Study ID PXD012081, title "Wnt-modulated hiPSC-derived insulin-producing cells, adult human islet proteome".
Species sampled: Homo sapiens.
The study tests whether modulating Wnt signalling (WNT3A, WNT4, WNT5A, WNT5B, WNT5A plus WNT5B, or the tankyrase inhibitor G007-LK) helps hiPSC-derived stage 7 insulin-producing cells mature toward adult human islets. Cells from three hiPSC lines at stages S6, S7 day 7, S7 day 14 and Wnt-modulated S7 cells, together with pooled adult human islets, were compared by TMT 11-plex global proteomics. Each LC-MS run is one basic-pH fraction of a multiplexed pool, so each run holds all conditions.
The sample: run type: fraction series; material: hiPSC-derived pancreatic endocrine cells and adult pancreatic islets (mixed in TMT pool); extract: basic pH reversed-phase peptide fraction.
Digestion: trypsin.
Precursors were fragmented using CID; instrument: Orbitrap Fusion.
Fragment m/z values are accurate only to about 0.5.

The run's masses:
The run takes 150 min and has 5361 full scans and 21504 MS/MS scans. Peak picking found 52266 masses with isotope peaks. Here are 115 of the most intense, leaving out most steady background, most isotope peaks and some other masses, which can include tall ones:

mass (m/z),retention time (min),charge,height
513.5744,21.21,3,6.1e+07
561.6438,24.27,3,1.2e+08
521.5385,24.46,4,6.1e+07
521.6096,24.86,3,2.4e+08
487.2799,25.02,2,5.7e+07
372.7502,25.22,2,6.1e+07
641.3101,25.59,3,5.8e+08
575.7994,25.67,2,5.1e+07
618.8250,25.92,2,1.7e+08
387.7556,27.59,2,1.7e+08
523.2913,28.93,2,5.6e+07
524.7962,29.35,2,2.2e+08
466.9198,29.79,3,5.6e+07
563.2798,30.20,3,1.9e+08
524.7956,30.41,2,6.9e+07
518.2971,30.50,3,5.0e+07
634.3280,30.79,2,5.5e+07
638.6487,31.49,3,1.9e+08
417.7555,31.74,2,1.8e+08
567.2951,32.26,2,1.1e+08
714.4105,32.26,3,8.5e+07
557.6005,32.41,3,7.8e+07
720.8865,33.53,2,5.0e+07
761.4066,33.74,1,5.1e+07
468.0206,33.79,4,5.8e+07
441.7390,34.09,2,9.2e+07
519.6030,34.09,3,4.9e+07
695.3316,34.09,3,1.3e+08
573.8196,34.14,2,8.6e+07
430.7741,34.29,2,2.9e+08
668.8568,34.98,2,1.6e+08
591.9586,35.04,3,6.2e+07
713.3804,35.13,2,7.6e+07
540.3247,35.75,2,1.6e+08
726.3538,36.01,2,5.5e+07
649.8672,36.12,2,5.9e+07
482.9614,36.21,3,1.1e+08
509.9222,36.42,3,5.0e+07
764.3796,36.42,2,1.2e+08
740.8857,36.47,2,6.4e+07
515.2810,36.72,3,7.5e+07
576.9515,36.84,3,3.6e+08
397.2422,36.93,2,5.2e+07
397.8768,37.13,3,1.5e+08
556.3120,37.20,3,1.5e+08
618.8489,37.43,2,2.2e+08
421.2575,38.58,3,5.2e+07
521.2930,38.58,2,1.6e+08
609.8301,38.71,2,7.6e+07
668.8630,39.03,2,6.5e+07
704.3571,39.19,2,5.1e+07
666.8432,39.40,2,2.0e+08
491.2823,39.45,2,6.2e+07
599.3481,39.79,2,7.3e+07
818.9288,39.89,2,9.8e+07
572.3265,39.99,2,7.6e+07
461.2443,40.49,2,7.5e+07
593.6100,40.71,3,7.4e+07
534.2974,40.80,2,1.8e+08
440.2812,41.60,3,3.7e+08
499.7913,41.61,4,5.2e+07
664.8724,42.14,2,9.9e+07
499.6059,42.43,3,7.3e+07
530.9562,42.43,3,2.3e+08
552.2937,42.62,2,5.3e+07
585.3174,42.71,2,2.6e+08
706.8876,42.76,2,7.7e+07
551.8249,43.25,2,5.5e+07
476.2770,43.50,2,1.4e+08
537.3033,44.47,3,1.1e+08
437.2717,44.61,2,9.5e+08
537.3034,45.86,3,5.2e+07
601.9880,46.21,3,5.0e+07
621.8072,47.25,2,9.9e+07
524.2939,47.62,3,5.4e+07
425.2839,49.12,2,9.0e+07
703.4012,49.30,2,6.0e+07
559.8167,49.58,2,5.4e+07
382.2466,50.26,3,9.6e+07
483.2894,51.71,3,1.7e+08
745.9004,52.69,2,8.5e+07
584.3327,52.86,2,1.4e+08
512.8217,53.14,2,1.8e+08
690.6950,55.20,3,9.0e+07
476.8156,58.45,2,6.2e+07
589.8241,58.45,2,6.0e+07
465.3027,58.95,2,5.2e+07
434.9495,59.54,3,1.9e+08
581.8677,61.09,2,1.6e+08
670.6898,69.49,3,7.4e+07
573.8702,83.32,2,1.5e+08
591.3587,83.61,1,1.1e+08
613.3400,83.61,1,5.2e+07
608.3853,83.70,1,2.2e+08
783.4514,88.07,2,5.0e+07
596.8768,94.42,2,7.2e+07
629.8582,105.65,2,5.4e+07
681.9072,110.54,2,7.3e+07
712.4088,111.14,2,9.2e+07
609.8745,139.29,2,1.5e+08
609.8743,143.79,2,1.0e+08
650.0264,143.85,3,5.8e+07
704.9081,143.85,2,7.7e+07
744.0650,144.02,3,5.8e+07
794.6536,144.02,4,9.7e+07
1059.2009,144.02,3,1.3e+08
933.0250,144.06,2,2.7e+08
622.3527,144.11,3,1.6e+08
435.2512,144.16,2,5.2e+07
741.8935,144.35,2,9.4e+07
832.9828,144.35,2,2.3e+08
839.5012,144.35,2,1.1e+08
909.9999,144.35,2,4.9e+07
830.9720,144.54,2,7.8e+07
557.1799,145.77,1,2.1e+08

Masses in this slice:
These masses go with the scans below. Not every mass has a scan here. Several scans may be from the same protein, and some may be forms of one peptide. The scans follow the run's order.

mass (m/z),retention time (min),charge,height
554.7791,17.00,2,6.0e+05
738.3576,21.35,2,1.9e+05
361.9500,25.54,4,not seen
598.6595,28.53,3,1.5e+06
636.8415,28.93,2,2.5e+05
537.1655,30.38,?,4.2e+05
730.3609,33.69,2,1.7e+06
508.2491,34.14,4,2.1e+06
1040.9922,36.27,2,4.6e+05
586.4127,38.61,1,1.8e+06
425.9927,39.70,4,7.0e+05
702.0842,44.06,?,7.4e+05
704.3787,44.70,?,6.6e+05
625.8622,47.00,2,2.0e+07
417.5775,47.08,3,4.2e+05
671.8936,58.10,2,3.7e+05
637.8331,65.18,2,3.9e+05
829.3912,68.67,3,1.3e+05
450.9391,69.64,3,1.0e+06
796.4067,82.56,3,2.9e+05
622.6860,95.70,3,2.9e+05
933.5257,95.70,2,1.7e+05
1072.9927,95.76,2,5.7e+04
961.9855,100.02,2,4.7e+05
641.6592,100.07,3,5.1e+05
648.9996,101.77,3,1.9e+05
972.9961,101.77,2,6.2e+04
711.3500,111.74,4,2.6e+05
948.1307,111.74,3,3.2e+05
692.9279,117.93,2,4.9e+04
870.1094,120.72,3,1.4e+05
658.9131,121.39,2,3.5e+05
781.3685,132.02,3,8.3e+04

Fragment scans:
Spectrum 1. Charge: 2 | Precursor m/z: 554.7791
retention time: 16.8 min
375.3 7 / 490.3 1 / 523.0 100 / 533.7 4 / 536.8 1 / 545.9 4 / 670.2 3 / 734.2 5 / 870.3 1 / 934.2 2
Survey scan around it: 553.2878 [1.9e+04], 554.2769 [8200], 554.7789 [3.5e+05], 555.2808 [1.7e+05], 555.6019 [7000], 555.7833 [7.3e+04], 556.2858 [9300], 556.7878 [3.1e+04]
Marked peaks: y3 (375.3), precursor-H2O(2+) (545.9), b4 (734.2)
Top candidate: (+229.16)-MEEDSIR, 35% / (+229.16)-M(+15.99)IEDAER, 35%

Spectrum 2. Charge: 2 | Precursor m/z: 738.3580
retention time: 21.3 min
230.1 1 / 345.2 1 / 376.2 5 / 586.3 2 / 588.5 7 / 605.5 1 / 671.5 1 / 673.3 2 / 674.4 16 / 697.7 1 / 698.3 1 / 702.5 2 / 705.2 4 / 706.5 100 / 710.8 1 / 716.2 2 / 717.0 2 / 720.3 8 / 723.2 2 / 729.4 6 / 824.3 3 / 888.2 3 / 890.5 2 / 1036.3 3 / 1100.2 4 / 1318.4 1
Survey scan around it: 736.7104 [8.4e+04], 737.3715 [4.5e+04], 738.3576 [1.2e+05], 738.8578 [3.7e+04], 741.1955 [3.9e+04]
Marked peaks: y1 (376.2), b3 (588.5), precursor-H2O(2+) (729.4), y5 (888.2), b7 (1100.2)
Top candidate: (+229.16)-DQDM(+15.99)YSDK(+229.16), 90%
From: Oxysterol-binding protein-related protein 8 (OSBPL8, Q9BZF1)

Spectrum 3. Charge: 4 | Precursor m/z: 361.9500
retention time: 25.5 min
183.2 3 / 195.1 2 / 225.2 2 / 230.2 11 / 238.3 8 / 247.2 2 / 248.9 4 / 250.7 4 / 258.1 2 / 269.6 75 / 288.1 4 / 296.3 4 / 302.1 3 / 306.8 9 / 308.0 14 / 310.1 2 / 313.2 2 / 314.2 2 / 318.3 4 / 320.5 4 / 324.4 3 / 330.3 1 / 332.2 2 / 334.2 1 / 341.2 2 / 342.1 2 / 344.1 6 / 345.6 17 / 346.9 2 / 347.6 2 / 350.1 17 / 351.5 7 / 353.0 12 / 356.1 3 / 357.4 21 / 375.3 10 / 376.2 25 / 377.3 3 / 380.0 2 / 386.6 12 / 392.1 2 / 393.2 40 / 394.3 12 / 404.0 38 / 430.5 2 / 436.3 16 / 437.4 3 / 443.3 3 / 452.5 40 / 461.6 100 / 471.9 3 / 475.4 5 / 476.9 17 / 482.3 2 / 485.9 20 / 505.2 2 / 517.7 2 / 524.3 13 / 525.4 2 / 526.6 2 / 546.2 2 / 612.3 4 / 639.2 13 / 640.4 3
Marked peaks: y2(2+) (238.3), y5(3+) (269.6), y3(2+) (306.8), y6(3+) (308.0), y4(2+) (375.3), y1 (376.2), y1 13C (377.3), b1 (393.2), b1 13C (394.3), y5(2+) (404.0), y6(2+) (461.6), y2 (475.4), b6-H2O(2+) (476.9), b6(2+) (485.9), b2 (524.3), b2 13C (525.4), y3 (612.3), b3 (639.2), b3 13C (640.4)
Top candidate: (+229.16)-YMDGHHVK(+229.16), 99%
From: Mitochondrial import inner membrane translocase subunit TIM50 (TIMM50, Q3ZCQ8)

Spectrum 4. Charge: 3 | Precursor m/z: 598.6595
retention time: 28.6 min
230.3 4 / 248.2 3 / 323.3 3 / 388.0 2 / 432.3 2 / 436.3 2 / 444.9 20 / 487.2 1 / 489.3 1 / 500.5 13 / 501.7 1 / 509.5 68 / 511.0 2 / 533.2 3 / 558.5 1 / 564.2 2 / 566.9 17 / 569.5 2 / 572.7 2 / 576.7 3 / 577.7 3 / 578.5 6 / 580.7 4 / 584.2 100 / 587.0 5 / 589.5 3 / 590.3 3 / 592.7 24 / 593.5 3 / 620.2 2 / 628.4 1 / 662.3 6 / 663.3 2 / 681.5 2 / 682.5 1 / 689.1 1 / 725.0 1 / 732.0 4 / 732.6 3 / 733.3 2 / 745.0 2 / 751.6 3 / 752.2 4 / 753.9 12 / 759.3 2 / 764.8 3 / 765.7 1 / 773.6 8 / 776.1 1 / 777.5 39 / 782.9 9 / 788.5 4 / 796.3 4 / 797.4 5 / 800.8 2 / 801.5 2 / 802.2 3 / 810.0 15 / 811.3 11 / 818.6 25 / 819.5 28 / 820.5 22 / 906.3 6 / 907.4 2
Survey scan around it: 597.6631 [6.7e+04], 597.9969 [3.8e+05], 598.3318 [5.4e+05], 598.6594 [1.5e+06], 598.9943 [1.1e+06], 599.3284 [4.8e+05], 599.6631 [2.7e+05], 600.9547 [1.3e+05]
Marked peaks: y5(2+) or b6-H2O(2+) (444.9), y6-H2O(2+) (500.5), y6(2+) (509.5), b3 (533.2), y7(2+) (566.9), precursor-H2O(3+) (592.7), b4 (662.3), b4 13C (663.3), y10(2+) (732.6), b9(2+) (753.9), b5 (777.5), b6 (906.3), b6 13C (907.4)
Top candidate: (+229.16)-TTTEDENEK(+229.16)LR, 99%
From: Microtubule cross-linking factor 3 (MTCL3, Q5TF21)

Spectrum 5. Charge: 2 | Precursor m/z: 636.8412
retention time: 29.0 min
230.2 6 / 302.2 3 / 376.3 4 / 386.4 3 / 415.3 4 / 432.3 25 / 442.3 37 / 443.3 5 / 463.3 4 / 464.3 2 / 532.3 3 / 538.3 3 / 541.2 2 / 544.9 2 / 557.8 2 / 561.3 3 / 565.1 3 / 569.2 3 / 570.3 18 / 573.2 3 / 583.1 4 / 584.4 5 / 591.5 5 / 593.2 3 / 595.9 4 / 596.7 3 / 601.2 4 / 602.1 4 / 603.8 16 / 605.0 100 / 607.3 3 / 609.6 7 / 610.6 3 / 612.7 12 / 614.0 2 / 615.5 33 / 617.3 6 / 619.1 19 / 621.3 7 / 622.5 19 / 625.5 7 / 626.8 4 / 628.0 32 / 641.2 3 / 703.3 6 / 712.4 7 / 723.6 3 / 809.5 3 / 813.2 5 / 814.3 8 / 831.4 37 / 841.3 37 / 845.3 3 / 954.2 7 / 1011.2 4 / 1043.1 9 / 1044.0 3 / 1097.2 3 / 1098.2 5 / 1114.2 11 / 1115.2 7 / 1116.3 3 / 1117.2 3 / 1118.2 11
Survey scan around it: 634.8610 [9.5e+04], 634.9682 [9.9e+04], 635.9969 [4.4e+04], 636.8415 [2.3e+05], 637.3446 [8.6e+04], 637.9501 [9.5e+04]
Marked peaks: y3-NH3 (302.2), y4-NH3 (415.3), y4 (432.3), b2 (442.3), b2 13C (443.3), y5 (561.3), b3 (570.3), precursor-H2O(2+) (628.0), y7 (703.3), b5 (712.4), y8 (831.4), b6 (841.3)
Top candidate: (+229.16)-PDQAAEIGSR, 99%
From: Mitochondrial import inner membrane translocase subunit TIM50 (TIMM50, Q3ZCQ8)

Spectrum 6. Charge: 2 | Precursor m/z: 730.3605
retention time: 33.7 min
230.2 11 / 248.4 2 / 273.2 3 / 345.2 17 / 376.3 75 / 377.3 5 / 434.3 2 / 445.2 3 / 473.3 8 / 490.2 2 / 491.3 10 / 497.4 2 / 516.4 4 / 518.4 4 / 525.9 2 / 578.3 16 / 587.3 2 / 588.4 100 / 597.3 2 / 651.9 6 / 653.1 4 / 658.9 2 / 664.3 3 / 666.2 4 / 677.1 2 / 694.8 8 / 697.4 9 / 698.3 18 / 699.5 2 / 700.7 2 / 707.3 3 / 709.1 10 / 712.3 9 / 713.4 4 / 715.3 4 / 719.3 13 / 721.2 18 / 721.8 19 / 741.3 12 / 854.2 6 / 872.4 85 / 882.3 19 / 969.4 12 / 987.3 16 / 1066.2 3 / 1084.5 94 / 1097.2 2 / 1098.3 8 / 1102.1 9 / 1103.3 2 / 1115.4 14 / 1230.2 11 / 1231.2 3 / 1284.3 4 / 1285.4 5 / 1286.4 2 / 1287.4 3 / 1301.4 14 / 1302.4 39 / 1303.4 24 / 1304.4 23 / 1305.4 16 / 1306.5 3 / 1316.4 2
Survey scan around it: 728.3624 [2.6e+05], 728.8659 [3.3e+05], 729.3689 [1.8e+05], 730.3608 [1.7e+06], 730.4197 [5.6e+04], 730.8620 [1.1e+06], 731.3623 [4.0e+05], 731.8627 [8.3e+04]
Compared with scan 2, this peptide measures about 15.99 Da lighter. Recurring here: scan 2's b3 and y1. Moved by the same mass: scan 2's b7 to 1084.5, y5 to 872.4.
Marked peaks: b1 (345.2), y1 (376.3), y1 13C (377.3), a2 (445.2), b2 (473.3), y2 (491.3), y3 (578.3), b3 (588.4), b4 (719.3), precursor-H2O(2+) (721.2), y4 (741.3), y5 (872.4), b5 (882.3), b6 (969.4), y6 (987.3), b7 (1084.5), y7 (1115.4)
Top candidate: (+229.16)-DQDMYSDK(+229.16), 99%
From: Oxysterol-binding protein-related protein 8 (OSBPL8, Q9BZF1)

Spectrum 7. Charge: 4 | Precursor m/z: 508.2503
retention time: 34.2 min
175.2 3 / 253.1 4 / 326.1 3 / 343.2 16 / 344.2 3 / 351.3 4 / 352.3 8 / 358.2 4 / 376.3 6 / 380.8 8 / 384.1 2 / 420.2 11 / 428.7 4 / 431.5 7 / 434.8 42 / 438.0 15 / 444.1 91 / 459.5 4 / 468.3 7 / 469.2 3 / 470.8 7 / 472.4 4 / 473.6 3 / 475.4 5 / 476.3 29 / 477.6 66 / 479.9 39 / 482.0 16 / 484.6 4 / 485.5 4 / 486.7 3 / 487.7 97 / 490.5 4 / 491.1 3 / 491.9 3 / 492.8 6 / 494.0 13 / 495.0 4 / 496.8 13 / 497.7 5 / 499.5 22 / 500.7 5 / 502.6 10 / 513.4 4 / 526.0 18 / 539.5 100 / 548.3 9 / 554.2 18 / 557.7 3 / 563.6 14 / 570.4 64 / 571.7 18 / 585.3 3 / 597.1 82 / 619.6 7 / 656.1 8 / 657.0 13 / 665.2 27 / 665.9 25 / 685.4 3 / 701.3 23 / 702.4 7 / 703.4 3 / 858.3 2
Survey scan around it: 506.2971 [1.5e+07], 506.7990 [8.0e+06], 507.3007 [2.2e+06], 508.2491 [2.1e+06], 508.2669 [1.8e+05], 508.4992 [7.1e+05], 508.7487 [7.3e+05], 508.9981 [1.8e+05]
Marked peaks: y1 (175.2), y3 (343.2), y8(2+) (420.2), b10(3+) (444.1), a3 (472.4), y9(2+) or y13(3+) (477.6), b11(3+) (487.7), y5 (513.4), b8(2+) (539.5), b14(3+) (563.6), y6 (570.4), y11(2+) (585.3), b9(2+) (597.1), b10(2+) (665.2), y7 (701.3), y7 13C (702.4)
Top candidate: (+229.16)-RGGTMETDDHMGGIPAR, 99%
From: Phosphatidylinositol 4-phosphate 5-kinase type-1 alpha (PIP5K1A, Q99755) (or a close relative)

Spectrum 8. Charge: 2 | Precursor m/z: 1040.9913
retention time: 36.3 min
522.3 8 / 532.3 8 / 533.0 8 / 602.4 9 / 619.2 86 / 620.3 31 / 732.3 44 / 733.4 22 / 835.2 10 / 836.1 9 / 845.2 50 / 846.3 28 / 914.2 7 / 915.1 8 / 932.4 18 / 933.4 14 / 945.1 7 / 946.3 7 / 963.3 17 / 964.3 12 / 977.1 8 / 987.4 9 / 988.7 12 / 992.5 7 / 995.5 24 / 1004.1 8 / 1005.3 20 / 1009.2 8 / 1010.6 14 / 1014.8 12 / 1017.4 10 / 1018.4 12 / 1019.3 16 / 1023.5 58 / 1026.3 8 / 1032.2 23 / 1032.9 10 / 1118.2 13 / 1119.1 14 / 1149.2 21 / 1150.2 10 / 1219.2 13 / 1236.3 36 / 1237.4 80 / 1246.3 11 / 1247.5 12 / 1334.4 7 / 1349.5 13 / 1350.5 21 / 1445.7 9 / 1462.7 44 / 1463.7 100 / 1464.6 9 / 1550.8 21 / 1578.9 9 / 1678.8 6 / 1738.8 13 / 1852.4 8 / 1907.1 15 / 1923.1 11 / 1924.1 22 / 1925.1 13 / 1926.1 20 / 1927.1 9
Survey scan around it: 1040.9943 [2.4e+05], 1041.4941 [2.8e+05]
Marked peaks: y4 (532.3), b3 (619.2), b3 13C (620.3), b4 (732.3), b4 13C (733.4), y7 (835.2), b5 (845.2), b5 13C (846.3), b6-H2O (914.2), b6 (932.4), b6 13C (933.4), y8-NH3 (946.3), y8 (963.3), y8 13C (964.3), precursor-H2O(2+) (1032.2), b8 (1118.2), y10 (1149.2), y10 13C (1150.2), y11 (1236.3), b9 (1246.3), y12 (1349.5), y13 (1462.7)
Top candidate: (+229.16)-NC(+57.02)DLISGEQSSEQTQR, 99%
From: Zinc finger protein 770 (ZNF770, Q6IQ21)

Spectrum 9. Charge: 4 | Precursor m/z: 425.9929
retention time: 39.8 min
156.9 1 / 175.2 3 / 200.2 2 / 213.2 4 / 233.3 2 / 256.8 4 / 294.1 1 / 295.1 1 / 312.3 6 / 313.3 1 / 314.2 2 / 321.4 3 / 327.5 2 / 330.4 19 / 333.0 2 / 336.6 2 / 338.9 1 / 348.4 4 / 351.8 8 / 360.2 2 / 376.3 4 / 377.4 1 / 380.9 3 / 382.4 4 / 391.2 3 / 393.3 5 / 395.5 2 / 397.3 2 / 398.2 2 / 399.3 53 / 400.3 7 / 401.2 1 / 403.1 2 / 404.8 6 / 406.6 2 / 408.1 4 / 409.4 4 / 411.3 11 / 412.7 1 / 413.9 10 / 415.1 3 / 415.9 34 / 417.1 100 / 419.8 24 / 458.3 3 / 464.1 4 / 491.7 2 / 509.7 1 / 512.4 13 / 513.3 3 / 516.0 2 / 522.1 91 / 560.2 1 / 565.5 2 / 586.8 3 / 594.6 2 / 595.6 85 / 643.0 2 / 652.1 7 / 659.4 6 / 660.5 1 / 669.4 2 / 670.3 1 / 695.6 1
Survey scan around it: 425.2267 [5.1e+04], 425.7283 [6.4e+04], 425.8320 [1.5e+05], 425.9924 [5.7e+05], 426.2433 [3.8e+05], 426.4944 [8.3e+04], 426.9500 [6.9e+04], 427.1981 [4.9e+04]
Marked peaks: y1 (175.2), y2 (312.3), y5(2+) (330.4), b2(2+) (351.8), y3 (399.3), y3 13C (400.3), b3(2+) (415.9), y4 (512.4), y4 13C (513.3), b5(2+) (522.1), b6(2+) (595.6), b7(2+) (652.1), y5 (659.4), y5 13C (660.5)
Top candidate: (+229.16)-K(+229.16)DQPDFISHR, 99%
From: DmX-like protein 2 (DMXL2, Q8TDJ6)

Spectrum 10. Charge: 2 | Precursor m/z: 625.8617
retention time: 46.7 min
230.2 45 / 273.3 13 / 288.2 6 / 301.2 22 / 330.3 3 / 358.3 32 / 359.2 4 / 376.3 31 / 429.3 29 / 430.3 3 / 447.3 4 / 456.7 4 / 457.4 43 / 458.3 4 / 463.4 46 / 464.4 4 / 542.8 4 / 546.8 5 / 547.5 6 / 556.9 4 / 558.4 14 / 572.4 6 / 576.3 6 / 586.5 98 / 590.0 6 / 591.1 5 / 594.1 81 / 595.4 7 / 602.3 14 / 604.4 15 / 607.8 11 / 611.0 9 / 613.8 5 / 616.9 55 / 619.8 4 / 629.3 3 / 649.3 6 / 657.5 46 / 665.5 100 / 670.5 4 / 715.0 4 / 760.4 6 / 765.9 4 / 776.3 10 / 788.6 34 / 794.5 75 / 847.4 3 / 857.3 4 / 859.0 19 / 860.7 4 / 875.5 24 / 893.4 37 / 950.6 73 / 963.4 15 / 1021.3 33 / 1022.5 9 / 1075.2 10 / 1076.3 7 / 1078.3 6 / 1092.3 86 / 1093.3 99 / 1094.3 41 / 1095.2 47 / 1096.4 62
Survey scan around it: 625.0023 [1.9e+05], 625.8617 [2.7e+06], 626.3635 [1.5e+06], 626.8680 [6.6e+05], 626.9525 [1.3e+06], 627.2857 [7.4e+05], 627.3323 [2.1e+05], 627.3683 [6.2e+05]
Marked peaks: a1 (273.3), b1 (301.2), a2 (330.3), b2 (358.3), b2 13C (359.2), y1 (376.3), a3 (429.3), y6(2+) (447.3), b3 (457.4), b3 13C (458.3), y2 (463.4), y2 13C (464.4), a4 (558.4), y3-H2O (576.3), b4 (586.5), precursor-H2O(2+) (616.9), b5 (657.5), y4 (665.5), b6 (788.6), y5 (794.5), b7 (875.5), y6 (893.4), y7 (950.6)
Top candidate: (+229.16)-AGVEAMSK(+229.16), 99%
From: 2,4-dienoyl-CoA reductase [(3E)-enoyl-CoA-producing], mitochondrial (DECR1, Q16698)

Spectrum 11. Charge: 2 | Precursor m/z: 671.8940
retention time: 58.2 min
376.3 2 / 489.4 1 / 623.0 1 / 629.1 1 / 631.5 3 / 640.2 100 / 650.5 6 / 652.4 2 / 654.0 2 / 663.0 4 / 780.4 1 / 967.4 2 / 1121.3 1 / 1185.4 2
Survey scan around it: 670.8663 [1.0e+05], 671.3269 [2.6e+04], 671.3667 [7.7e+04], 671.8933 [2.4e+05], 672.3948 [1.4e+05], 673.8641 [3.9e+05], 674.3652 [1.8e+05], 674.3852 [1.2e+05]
Marked peaks: y1 (376.3), y2 (489.4), y3 (652.4), precursor-H2O(2+) (663.0)
Top candidate: (+229.16)-SM(+15.99)VQYLK(+229.16), 85% / (+229.16)-M(+15.99)SLNYIK(+229.16), 5%
From: Isoamyl acetate-hydrolyzing esterase 1 homolog (IAH1, Q2TAA2)

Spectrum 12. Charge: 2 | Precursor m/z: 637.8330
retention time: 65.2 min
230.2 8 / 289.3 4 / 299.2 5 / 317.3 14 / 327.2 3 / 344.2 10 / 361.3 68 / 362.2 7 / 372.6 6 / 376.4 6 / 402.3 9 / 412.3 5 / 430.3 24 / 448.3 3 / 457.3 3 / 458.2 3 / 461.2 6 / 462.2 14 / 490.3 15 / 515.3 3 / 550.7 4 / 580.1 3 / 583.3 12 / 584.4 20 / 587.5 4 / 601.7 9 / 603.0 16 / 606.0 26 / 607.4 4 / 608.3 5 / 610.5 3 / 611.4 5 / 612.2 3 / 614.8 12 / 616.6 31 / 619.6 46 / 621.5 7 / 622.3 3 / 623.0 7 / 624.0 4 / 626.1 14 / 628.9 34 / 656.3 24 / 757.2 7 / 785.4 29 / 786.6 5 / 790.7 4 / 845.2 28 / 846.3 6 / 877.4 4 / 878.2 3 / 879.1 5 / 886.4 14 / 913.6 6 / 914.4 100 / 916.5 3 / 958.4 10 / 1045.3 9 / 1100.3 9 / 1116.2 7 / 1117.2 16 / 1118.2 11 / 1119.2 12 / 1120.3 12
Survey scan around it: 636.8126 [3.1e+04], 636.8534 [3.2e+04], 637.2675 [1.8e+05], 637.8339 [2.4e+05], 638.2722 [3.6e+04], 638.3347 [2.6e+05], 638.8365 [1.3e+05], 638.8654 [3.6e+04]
Marked peaks: a1 (289.3), b1 (317.3), y2-NH3 (344.2), y2 (361.3), y2 13C (362.2), a2 (402.3), b2-H2O (412.3), b2 (430.3), y3 (490.3), y4 (619.6), precursor-H2O(2+) (628.9), b4 (656.3), b5 (785.4), y6 (845.2), y6 13C (846.3), a6 (886.4), b6 (914.4), y7 (958.4)
Top candidate: (+229.16)-SLPEEEWR, 99%
From: Zinc finger homeobox protein 4 (ZFHX4, Q86UP3)

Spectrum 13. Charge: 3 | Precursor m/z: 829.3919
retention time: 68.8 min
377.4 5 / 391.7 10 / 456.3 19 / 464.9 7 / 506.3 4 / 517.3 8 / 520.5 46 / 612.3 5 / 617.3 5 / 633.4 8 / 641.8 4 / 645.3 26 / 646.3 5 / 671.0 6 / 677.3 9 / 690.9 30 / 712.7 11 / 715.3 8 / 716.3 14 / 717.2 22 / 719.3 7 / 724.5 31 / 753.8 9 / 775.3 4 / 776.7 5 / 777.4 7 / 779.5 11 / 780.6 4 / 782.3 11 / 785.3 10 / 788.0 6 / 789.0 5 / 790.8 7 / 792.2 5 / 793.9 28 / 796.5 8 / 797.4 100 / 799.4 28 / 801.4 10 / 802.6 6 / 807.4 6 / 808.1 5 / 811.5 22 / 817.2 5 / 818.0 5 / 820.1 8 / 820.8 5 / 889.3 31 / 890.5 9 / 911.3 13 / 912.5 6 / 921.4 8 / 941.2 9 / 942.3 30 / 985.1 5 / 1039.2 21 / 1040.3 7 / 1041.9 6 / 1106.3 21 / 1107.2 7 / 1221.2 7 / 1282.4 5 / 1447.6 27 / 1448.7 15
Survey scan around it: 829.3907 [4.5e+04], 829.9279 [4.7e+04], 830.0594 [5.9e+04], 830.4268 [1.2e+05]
Marked peaks: b5(2+) (391.7), b6(2+) (456.3), b7(2+) (520.5), a4 (617.3), b9(2+) (633.4), y6 or b4 (645.3), b10(2+) (690.9), y13-H2O(2+) (715.3), b11(2+) (719.3), y13(2+) (724.5), y7-NH3 (775.3), y14-H2O(2+) (779.5), b5 (782.3), y7 (792.2), b12(2+) (799.4), y8 (889.3), y8 13C (890.5), b6 (911.3), y16(2+) or b14(2+) (921.4), b15-H2O(2+) or b15-NH3(2+) (941.2), b7 (1039.2), b7 13C (1040.3), b17(2+) (1041.9), y10 (1106.3), y10 13C (1107.2), y13 (1447.6), y13 13C (1448.7)
Top candidate: (+229.16)-SEAQHEQPEDGC(+57.02)PFGALTQR, 99%
From: Transcriptional adapter 3 (TADA3, O75528)

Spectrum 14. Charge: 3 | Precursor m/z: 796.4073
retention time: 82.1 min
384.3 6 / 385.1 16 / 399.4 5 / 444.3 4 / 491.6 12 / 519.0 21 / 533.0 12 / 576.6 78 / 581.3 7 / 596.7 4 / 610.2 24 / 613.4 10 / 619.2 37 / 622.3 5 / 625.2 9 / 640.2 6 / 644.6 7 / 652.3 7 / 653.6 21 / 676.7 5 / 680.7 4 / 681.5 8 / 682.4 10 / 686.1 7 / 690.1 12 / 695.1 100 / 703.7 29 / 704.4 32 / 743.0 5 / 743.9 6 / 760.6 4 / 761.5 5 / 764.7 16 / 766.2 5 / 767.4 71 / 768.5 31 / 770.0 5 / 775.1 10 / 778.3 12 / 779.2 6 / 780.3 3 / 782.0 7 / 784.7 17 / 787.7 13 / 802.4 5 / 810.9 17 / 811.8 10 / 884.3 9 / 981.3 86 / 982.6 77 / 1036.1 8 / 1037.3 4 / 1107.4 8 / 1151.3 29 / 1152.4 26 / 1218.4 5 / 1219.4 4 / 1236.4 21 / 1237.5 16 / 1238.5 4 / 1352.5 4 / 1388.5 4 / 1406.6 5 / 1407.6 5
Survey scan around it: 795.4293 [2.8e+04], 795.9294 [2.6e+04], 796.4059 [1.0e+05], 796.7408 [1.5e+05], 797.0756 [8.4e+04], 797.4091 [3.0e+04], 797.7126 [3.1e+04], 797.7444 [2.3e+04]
Marked peaks: b8(2+) (519.0), b9(2+) (576.6), b3 (581.3), y12-NH3(2+) or y12-H2O(2+) (610.2), y5 (613.4), y12(2+) (619.2), b10(2+) (625.2), b4 (652.3), b11(2+) (653.6), b12(2+) (703.7), b5 (767.4), b5 13C (768.5), y16(2+) (810.9), y8 (884.3), y9 (981.3), b9 (1151.3), b9 13C (1152.4), y12 (1236.4), y12 13C (1237.5), b12-H2O (1388.5), b12 (1406.6), b12 13C (1407.6)
Top candidate: (+229.16)-TLHADPGDDPGTPSPSPEVIR, 99%
From: GEM-interacting protein (GMIP, Q9P107)

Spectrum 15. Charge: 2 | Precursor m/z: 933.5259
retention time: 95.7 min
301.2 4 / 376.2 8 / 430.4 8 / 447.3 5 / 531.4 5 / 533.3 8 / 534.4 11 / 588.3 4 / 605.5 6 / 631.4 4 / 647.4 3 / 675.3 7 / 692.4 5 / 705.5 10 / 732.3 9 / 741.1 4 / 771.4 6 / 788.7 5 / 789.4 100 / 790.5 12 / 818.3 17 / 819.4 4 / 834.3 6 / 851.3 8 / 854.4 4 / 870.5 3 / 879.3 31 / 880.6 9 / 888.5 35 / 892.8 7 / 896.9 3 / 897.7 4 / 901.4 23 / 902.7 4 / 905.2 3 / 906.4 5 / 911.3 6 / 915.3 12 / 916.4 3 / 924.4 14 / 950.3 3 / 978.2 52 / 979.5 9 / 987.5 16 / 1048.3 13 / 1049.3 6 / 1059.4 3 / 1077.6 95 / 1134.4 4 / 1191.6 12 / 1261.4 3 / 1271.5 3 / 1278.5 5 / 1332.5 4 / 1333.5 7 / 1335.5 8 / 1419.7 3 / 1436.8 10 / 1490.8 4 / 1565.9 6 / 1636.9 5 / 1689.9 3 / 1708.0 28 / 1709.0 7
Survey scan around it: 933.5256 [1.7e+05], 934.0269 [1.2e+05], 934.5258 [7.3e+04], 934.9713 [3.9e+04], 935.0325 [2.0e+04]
Marked peaks: b1 (301.2), y1 (376.2), b2 (430.4), y2 (447.3), b3 (531.4), y3 (534.4), y4 (605.5), a5 (647.4), y5 (692.4), b6 (732.3), y6-H2O (771.4), y6 (789.4), y6 13C (790.5), y7-H2O (870.5), b7 (879.3), y7 (888.5), precursor-H2O(2+) (924.4), b8 (978.2), y8 (987.5), b9-H2O (1059.4), b9 (1077.6), y10 (1191.6), b12 (1332.5), y12 (1335.5), y13 (1436.8), b14 (1490.8), y14 (1565.9)
Top candidate: (+229.16)-AETGSGFVVPSASAK(+229.16), 99%
From: 2,4-dienoyl-CoA reductase [(3E)-enoyl-CoA-producing], mitochondrial (DECR1, Q16698)

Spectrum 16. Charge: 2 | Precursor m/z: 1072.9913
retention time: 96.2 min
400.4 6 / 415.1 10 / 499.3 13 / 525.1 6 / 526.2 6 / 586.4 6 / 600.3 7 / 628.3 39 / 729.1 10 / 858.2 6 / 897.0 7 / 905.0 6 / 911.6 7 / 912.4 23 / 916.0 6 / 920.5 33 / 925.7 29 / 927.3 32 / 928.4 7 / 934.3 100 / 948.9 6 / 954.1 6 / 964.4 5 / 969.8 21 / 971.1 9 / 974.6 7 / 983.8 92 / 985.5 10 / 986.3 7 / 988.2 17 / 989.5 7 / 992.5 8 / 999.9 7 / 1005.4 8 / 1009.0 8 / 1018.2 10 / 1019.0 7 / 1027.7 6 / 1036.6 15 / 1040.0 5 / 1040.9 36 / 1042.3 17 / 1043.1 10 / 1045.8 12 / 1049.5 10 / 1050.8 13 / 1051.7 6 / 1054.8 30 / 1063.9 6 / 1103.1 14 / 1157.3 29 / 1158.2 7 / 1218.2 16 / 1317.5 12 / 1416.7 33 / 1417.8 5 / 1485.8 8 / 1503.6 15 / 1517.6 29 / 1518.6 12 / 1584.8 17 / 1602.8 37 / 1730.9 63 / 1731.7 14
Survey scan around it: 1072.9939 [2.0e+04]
Marked peaks: b2 (400.4), y3 (415.1), b3 (499.3), y4-H2O (525.1), y4-NH3 (526.2), a4 (600.3), b4 (628.3), y6 (729.1), b7 (927.3), b7 13C (928.4), b15(2+) (934.3), b16(2+) (983.8), y8 (988.2), b8 (1042.3), b8 13C (1043.1), precursor-H2O(2+) (1063.9), y9 (1103.1), b9 (1157.3), b9 13C (1158.2), y10 (1218.2), b10 (1317.5), b11 (1416.7), b11 13C (1417.8), b12-H2O (1485.8), b12 (1503.6), y13 (1517.6), y13 13C (1518.6), b13-H2O (1584.8), b13 (1602.8), b14 (1730.9), b14 13C (1731.7)
Top candidate: (+229.16)-LGVEPSDDDC(+57.02)VSVQHVC(+57.02), 99%
From: Hexokinase-1 (HK1, P19367)

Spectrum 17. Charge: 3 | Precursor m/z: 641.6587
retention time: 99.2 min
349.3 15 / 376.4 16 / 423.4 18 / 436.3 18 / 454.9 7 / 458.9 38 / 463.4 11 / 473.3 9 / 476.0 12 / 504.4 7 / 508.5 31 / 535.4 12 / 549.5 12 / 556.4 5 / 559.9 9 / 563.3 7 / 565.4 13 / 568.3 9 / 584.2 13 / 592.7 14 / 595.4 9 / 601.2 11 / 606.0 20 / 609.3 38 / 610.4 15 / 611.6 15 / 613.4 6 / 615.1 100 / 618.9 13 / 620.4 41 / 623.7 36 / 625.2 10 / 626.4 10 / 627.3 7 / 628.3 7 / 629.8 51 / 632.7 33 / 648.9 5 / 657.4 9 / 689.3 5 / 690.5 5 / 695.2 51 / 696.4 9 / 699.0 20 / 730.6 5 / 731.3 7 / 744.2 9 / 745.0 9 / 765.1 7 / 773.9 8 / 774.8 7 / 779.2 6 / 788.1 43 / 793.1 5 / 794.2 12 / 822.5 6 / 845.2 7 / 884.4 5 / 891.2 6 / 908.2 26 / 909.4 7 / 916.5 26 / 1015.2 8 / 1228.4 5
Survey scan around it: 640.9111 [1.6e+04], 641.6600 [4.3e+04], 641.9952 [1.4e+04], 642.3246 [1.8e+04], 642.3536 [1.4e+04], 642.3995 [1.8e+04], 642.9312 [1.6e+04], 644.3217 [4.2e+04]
Marked peaks: y3 (349.3), b6(2+) (423.4), y4 (436.3), y8(2+) (454.9), b7(2+) (458.9), y9(2+) (504.4), b8(2+) (508.5), y5 (535.4), b9-H2O(2+) (556.4), b9(2+) (565.4), y11(2+) (568.3), b10-H2O(2+) (606.0), b10(2+) (615.1), b4 (689.3), y6 (695.2), y6 13C (696.4), b12(2+) (744.2), b13(2+) (788.1), y7 (794.2), b14-H2O(2+) (822.5), b7 (916.5)
Top candidate: (+229.16)-LC(+57.02)EGVGAVNVC(+57.02)VSSSR, 99%

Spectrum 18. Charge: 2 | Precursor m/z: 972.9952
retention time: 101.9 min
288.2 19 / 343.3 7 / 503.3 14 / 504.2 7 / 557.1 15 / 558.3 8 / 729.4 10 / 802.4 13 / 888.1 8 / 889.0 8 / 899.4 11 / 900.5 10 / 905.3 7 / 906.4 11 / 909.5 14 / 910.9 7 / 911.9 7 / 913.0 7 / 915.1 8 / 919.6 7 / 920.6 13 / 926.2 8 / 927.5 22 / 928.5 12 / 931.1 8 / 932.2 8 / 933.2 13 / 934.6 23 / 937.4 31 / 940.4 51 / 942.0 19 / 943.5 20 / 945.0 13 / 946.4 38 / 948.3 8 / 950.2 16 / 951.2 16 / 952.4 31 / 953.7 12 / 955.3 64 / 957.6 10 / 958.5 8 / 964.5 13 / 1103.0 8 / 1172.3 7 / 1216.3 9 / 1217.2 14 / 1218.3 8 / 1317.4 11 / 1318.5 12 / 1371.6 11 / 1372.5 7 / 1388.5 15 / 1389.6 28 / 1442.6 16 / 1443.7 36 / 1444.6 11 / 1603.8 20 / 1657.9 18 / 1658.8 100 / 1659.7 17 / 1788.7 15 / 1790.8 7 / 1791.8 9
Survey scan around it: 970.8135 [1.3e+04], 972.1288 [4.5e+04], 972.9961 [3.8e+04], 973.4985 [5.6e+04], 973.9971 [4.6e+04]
Marked peaks: y2 (288.2), b1 (343.3), b2 (503.3), y5 (557.1), y7 (729.4), y9 (943.5), b8 (1216.3), b9 (1317.4), b10-NH3 (1371.6), b10-NH3 13C (1372.5), b10 (1388.5), y13 (1442.6), b13 (1657.9)
Top candidate: (+229.16)-LC(+57.02)PQC(+57.02)NTITAPGDLR, 99%
From: E3 ubiquitin-protein ligase RNF220 (RNF220, Q5VTB9)

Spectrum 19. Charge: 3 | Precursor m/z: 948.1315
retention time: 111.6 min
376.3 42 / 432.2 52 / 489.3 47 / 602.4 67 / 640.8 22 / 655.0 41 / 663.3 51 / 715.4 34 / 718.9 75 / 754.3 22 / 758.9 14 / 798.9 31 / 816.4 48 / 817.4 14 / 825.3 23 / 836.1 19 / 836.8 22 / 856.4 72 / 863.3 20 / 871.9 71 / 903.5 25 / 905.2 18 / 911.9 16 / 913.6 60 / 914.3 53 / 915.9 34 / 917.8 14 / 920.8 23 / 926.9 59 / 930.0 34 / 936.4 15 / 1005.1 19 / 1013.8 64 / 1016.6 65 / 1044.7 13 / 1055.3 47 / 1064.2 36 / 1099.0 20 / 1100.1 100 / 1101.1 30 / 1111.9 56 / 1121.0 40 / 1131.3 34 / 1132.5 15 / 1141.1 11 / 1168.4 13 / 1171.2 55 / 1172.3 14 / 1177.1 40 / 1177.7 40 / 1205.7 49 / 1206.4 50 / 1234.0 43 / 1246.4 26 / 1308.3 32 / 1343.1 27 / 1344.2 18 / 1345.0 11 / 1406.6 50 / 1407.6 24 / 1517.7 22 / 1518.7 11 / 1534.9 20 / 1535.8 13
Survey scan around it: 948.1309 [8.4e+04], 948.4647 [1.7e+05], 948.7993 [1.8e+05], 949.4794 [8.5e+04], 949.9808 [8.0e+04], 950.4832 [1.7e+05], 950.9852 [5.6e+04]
Marked peaks: y1 (376.3), b2 (432.2), y2 (489.3), y3 (602.4), b11(2+) (655.0), y4 (715.4), b12(2+) (718.9), b6 (754.3), y11-H2O(2+) (758.9), b13(2+) (798.9), y5 (816.4), y5 13C (817.4), b7 (825.3), y12(2+) or y21-H2O(3+) (836.8), b14(2+) (856.4), y13(2+) (871.9), b15(2+) (914.3), b17-H2O(2+) (1005.1), b17(2+) (1013.8), y7 (1016.6), b18(2+) (1064.2), b19(2+) (1121.0), b20-H2O(2+) or y19-H2O(2+) (1168.4), y19(2+) or b20(2+) (1177.7), y20(2+) (1206.4), b21(2+) (1234.0), y10 (1406.6), y10 13C (1407.6), y11-NH3 (1517.7), y11-NH3 13C (1518.7), y11 (1534.9), y11 13C (1535.8)
Top candidate: (+229.16)-SDGPPAAC(+57.02)DAHQC(+57.02)DDAETILLK(+229.16), 99%
From: Nucleolar pre-ribosomal-associated protein 1 (URB1, O60287)

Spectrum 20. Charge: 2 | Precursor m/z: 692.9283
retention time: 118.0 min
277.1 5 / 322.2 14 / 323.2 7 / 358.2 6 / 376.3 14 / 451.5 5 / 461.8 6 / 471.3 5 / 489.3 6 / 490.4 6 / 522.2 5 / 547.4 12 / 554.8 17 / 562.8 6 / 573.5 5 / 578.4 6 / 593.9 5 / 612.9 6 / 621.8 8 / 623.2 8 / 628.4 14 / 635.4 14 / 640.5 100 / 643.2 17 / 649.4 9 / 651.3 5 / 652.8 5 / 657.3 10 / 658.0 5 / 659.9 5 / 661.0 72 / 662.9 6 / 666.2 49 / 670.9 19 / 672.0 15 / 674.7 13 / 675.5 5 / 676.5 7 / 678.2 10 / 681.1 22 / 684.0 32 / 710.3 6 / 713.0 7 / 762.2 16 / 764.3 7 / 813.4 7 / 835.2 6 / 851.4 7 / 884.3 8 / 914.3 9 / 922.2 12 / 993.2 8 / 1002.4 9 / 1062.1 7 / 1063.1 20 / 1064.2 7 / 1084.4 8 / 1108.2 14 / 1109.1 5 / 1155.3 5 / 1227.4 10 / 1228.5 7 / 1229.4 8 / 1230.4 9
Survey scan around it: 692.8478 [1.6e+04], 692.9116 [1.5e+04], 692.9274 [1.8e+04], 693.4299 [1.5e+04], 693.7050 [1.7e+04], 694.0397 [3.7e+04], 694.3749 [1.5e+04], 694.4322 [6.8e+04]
Marked peaks: b2 (358.2), b3 (471.3), b5 (643.2), precursor-H2O(2+) (684.0), y8 (813.4), b7 (884.3), y9 (914.3)
Top candidate: (+229.16)-AGLTALQLAAAR, 90%
From: Ankyrin repeat domain-containing protein 63 (ANKRD63, C9JTQ0)

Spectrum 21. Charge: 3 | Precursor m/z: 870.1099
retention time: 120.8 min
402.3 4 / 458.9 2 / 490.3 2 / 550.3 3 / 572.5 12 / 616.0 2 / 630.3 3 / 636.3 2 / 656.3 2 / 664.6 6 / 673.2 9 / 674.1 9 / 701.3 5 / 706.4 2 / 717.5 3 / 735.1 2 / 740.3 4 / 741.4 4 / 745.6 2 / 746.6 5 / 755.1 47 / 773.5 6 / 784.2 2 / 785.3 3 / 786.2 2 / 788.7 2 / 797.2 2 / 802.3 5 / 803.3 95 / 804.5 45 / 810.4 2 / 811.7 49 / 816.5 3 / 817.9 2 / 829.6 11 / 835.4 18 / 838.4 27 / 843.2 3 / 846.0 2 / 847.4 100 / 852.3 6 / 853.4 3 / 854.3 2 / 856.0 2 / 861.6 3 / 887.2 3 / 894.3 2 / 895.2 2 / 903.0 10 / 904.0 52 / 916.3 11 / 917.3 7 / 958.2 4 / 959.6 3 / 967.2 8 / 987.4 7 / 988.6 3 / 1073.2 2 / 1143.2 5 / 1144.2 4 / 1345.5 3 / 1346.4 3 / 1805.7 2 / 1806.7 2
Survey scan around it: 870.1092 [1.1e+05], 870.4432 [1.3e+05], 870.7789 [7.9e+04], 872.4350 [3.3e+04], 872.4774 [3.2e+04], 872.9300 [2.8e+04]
Marked peaks: y2 (490.3), b9(2+) (572.5), b4 (630.3), b11(2+) or a5 (673.2), b5 (701.3), y4 (706.4), b12(2+) (755.1), y5-H2O (785.3), b13-H2O(2+) (802.3), y5 (803.3), b13(2+) (811.7), b6 (829.6), b14(2+) (847.4), b15-H2O(2+) (894.3), b15(2+) (903.0), y6 (916.3), y6 13C (917.3), b7 (958.2), y7 (987.4), b9 (1143.2), b9 13C (1144.2), b11 (1345.5), b11 13C (1346.4), b15 (1805.7), b15 13C (1806.7)
Top candidate: (+229.16)-AEEAAQENASDYLAIPSENK(+229.16), 99%
From: Sodium channel regulatory subunit beta-3 (SCN3B, Q9NY72)

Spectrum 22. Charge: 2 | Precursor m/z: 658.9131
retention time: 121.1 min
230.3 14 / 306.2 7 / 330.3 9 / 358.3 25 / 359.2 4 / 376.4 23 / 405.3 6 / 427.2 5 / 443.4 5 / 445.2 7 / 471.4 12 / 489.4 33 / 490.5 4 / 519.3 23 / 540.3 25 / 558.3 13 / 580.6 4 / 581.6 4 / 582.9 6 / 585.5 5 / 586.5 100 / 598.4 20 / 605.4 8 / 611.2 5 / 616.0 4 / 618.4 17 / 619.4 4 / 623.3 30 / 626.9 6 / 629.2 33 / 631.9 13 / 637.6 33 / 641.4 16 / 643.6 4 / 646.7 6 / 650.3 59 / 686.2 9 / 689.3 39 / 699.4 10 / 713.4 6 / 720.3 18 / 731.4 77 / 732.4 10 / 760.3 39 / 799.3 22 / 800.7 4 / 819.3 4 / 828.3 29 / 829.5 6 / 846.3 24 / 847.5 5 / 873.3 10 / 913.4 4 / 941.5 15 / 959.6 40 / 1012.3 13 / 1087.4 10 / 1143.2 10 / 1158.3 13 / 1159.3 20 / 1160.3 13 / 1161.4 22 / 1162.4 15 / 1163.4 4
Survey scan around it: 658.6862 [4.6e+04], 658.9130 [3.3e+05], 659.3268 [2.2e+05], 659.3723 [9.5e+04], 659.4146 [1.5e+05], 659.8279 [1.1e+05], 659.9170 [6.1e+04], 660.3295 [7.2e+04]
Marked peaks: a1 (330.3), b1 or y1-H2O (358.3), y1 (376.4), a2 (443.4), b2 (471.4), y2 (489.4), y2 13C (490.5), a3 (558.3), b3 (586.5), y3 (618.4), y3 13C (619.4), precursor-H2O(2+) (650.3), b4 (699.4), y4-H2O (713.4), y4 (731.4), y4 13C (732.4), b5 (828.3), y5 (846.3), y5 13C (847.5), b6 (941.5), y6 (959.6)
Top candidate: (+229.16)-QLDIELK(+229.16), 45% / (+229.16)-QLDLELK(+229.16), 45%
From: Rabankyrin-5 (ANKFY1, Q9P2R3) (or a close relative)

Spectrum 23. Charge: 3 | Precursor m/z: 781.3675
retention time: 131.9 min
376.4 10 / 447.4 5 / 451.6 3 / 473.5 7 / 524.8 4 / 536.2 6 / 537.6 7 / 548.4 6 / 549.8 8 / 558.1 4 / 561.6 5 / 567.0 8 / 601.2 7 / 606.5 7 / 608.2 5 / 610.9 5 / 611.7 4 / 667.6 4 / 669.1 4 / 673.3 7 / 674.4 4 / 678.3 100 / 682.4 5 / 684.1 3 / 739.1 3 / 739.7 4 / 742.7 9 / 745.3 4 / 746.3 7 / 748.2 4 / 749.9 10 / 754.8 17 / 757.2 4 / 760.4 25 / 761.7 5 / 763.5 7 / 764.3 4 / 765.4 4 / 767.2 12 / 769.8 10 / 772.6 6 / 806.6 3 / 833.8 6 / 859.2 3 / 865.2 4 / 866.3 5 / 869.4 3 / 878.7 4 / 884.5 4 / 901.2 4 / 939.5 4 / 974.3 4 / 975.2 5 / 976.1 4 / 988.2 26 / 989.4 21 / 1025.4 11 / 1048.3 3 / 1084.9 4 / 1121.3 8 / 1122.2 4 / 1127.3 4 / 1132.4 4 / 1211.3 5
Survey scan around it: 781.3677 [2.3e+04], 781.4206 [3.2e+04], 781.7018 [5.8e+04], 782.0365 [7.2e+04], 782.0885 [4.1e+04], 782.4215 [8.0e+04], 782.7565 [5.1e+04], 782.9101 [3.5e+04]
Marked peaks: y12(2+) (678.3), y13(2+) (742.7), a5 (760.4), b7 (988.2)
Top candidate: (+229.16)-LDENSAEPGPWEDPGTGWR, 75%
From: GEM-interacting protein (GMIP, Q9P107), if the peptide is right

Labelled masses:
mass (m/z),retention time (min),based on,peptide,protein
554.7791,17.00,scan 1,(+229.16)-MEEDSIR (only a guess),-
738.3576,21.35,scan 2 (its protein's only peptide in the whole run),(+229.16)-DQDM(+15.99)YSDK(+229.16),OSBPL8 (rests on one peptide)
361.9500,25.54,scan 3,(+229.16)-YMDGHHVK(+229.16),TIMM50
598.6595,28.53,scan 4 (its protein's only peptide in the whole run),(+229.16)-TTTEDENEK(+229.16)LR,MTCL3 (rests on one peptide)
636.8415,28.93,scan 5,(+229.16)-PDQAAEIGSR,TIMM50
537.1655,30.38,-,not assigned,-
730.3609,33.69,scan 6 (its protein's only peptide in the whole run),(+229.16)-DQDMYSDK(+229.16),OSBPL8 (rests on one peptide)
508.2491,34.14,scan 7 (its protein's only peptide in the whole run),(+229.16)-RGGTMETDDHMGGIPAR,PIP5K1A (or a close relative) (rests on one peptide)
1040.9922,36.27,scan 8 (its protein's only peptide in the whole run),(+229.16)-NC(+57.02)DLISGEQSSEQTQR,ZNF770 (rests on one peptide)
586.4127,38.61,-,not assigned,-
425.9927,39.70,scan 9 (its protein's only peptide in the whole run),(+229.16)-K(+229.16)DQPDFISHR,DMXL2 (rests on one peptide)
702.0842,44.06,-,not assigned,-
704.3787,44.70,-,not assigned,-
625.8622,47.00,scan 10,(+229.16)-AGVEAMSK(+229.16),DECR1
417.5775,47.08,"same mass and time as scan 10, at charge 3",(+229.16)-AGVEAMSK(+229.16),DECR1
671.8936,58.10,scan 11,(+229.16)-SM(+15.99)VQYLK(+229.16),IAH1
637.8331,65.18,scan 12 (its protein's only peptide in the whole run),(+229.16)-SLPEEEWR,ZFHX4 (rests on one peptide)
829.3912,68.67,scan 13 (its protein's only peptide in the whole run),(+229.16)-SEAQHEQPEDGC(+57.02)PFGALTQR,TADA3 (rests on one peptide)
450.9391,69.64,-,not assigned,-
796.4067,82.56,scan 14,(+229.16)-TLHADPGDDPGTPSPSPEVIR,GMIP
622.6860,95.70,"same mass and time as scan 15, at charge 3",(+229.16)-AETGSGFVVPSASAK(+229.16),DECR1
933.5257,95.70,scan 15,(+229.16)-AETGSGFVVPSASAK(+229.16),DECR1
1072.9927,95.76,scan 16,(+229.16)-LGVEPSDDDC(+57.02)VSVQHVC(+57.02),HK1
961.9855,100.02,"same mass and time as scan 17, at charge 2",(+229.16)-LC(+57.02)EGVGAVNVC(+57.02)VSSSR,-
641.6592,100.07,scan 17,(+229.16)-LC(+57.02)EGVGAVNVC(+57.02)VSSSR,-
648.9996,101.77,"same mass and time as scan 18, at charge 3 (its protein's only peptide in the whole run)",(+229.16)-LC(+57.02)PQC(+57.02)NTITAPGDLR,RNF220 (rests on one peptide)
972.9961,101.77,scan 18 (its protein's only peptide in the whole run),(+229.16)-LC(+57.02)PQC(+57.02)NTITAPGDLR,RNF220 (rests on one peptide)
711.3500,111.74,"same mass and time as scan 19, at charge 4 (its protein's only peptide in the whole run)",(+229.16)-SDGPPAAC(+57.02)DAHQC(+57.02)DDAETILLK(+229.16),URB1 (rests on one peptide)
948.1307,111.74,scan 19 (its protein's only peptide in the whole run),(+229.16)-SDGPPAAC(+57.02)DAHQC(+57.02)DDAETILLK(+229.16),URB1 (rests on one peptide)
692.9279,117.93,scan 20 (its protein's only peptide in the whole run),(+229.16)-AGLTALQLAAAR,ANKRD63 (rests on one peptide)
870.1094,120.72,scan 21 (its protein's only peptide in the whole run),(+229.16)-AEEAAQENASDYLAIPSENK(+229.16),SCN3B (rests on one peptide)
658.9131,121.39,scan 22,(+229.16)-QLDIELK(+229.16) (I or L uncertain),ANKFY1 (or a close relative)
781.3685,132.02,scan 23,(+229.16)-LDENSAEPGPWEDPGTGWR (uncertain),"GMIP, if the peptide is right"

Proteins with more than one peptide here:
- Scans 3 and 5: 2 peptides of Mitochondrial import inner membrane translocase subunit TIM50 (TIMM50, Q3ZCQ8). These scans cover residues 34-43 and 225-232 of its 353 residues.
- Scans 10 and 15: 2 peptides of 2,4-dienoyl-CoA reductase [(3E)-enoyl-CoA-producing], mitochondrial (DECR1, Q16698). These scans cover residues 200-222 of its 335 residues.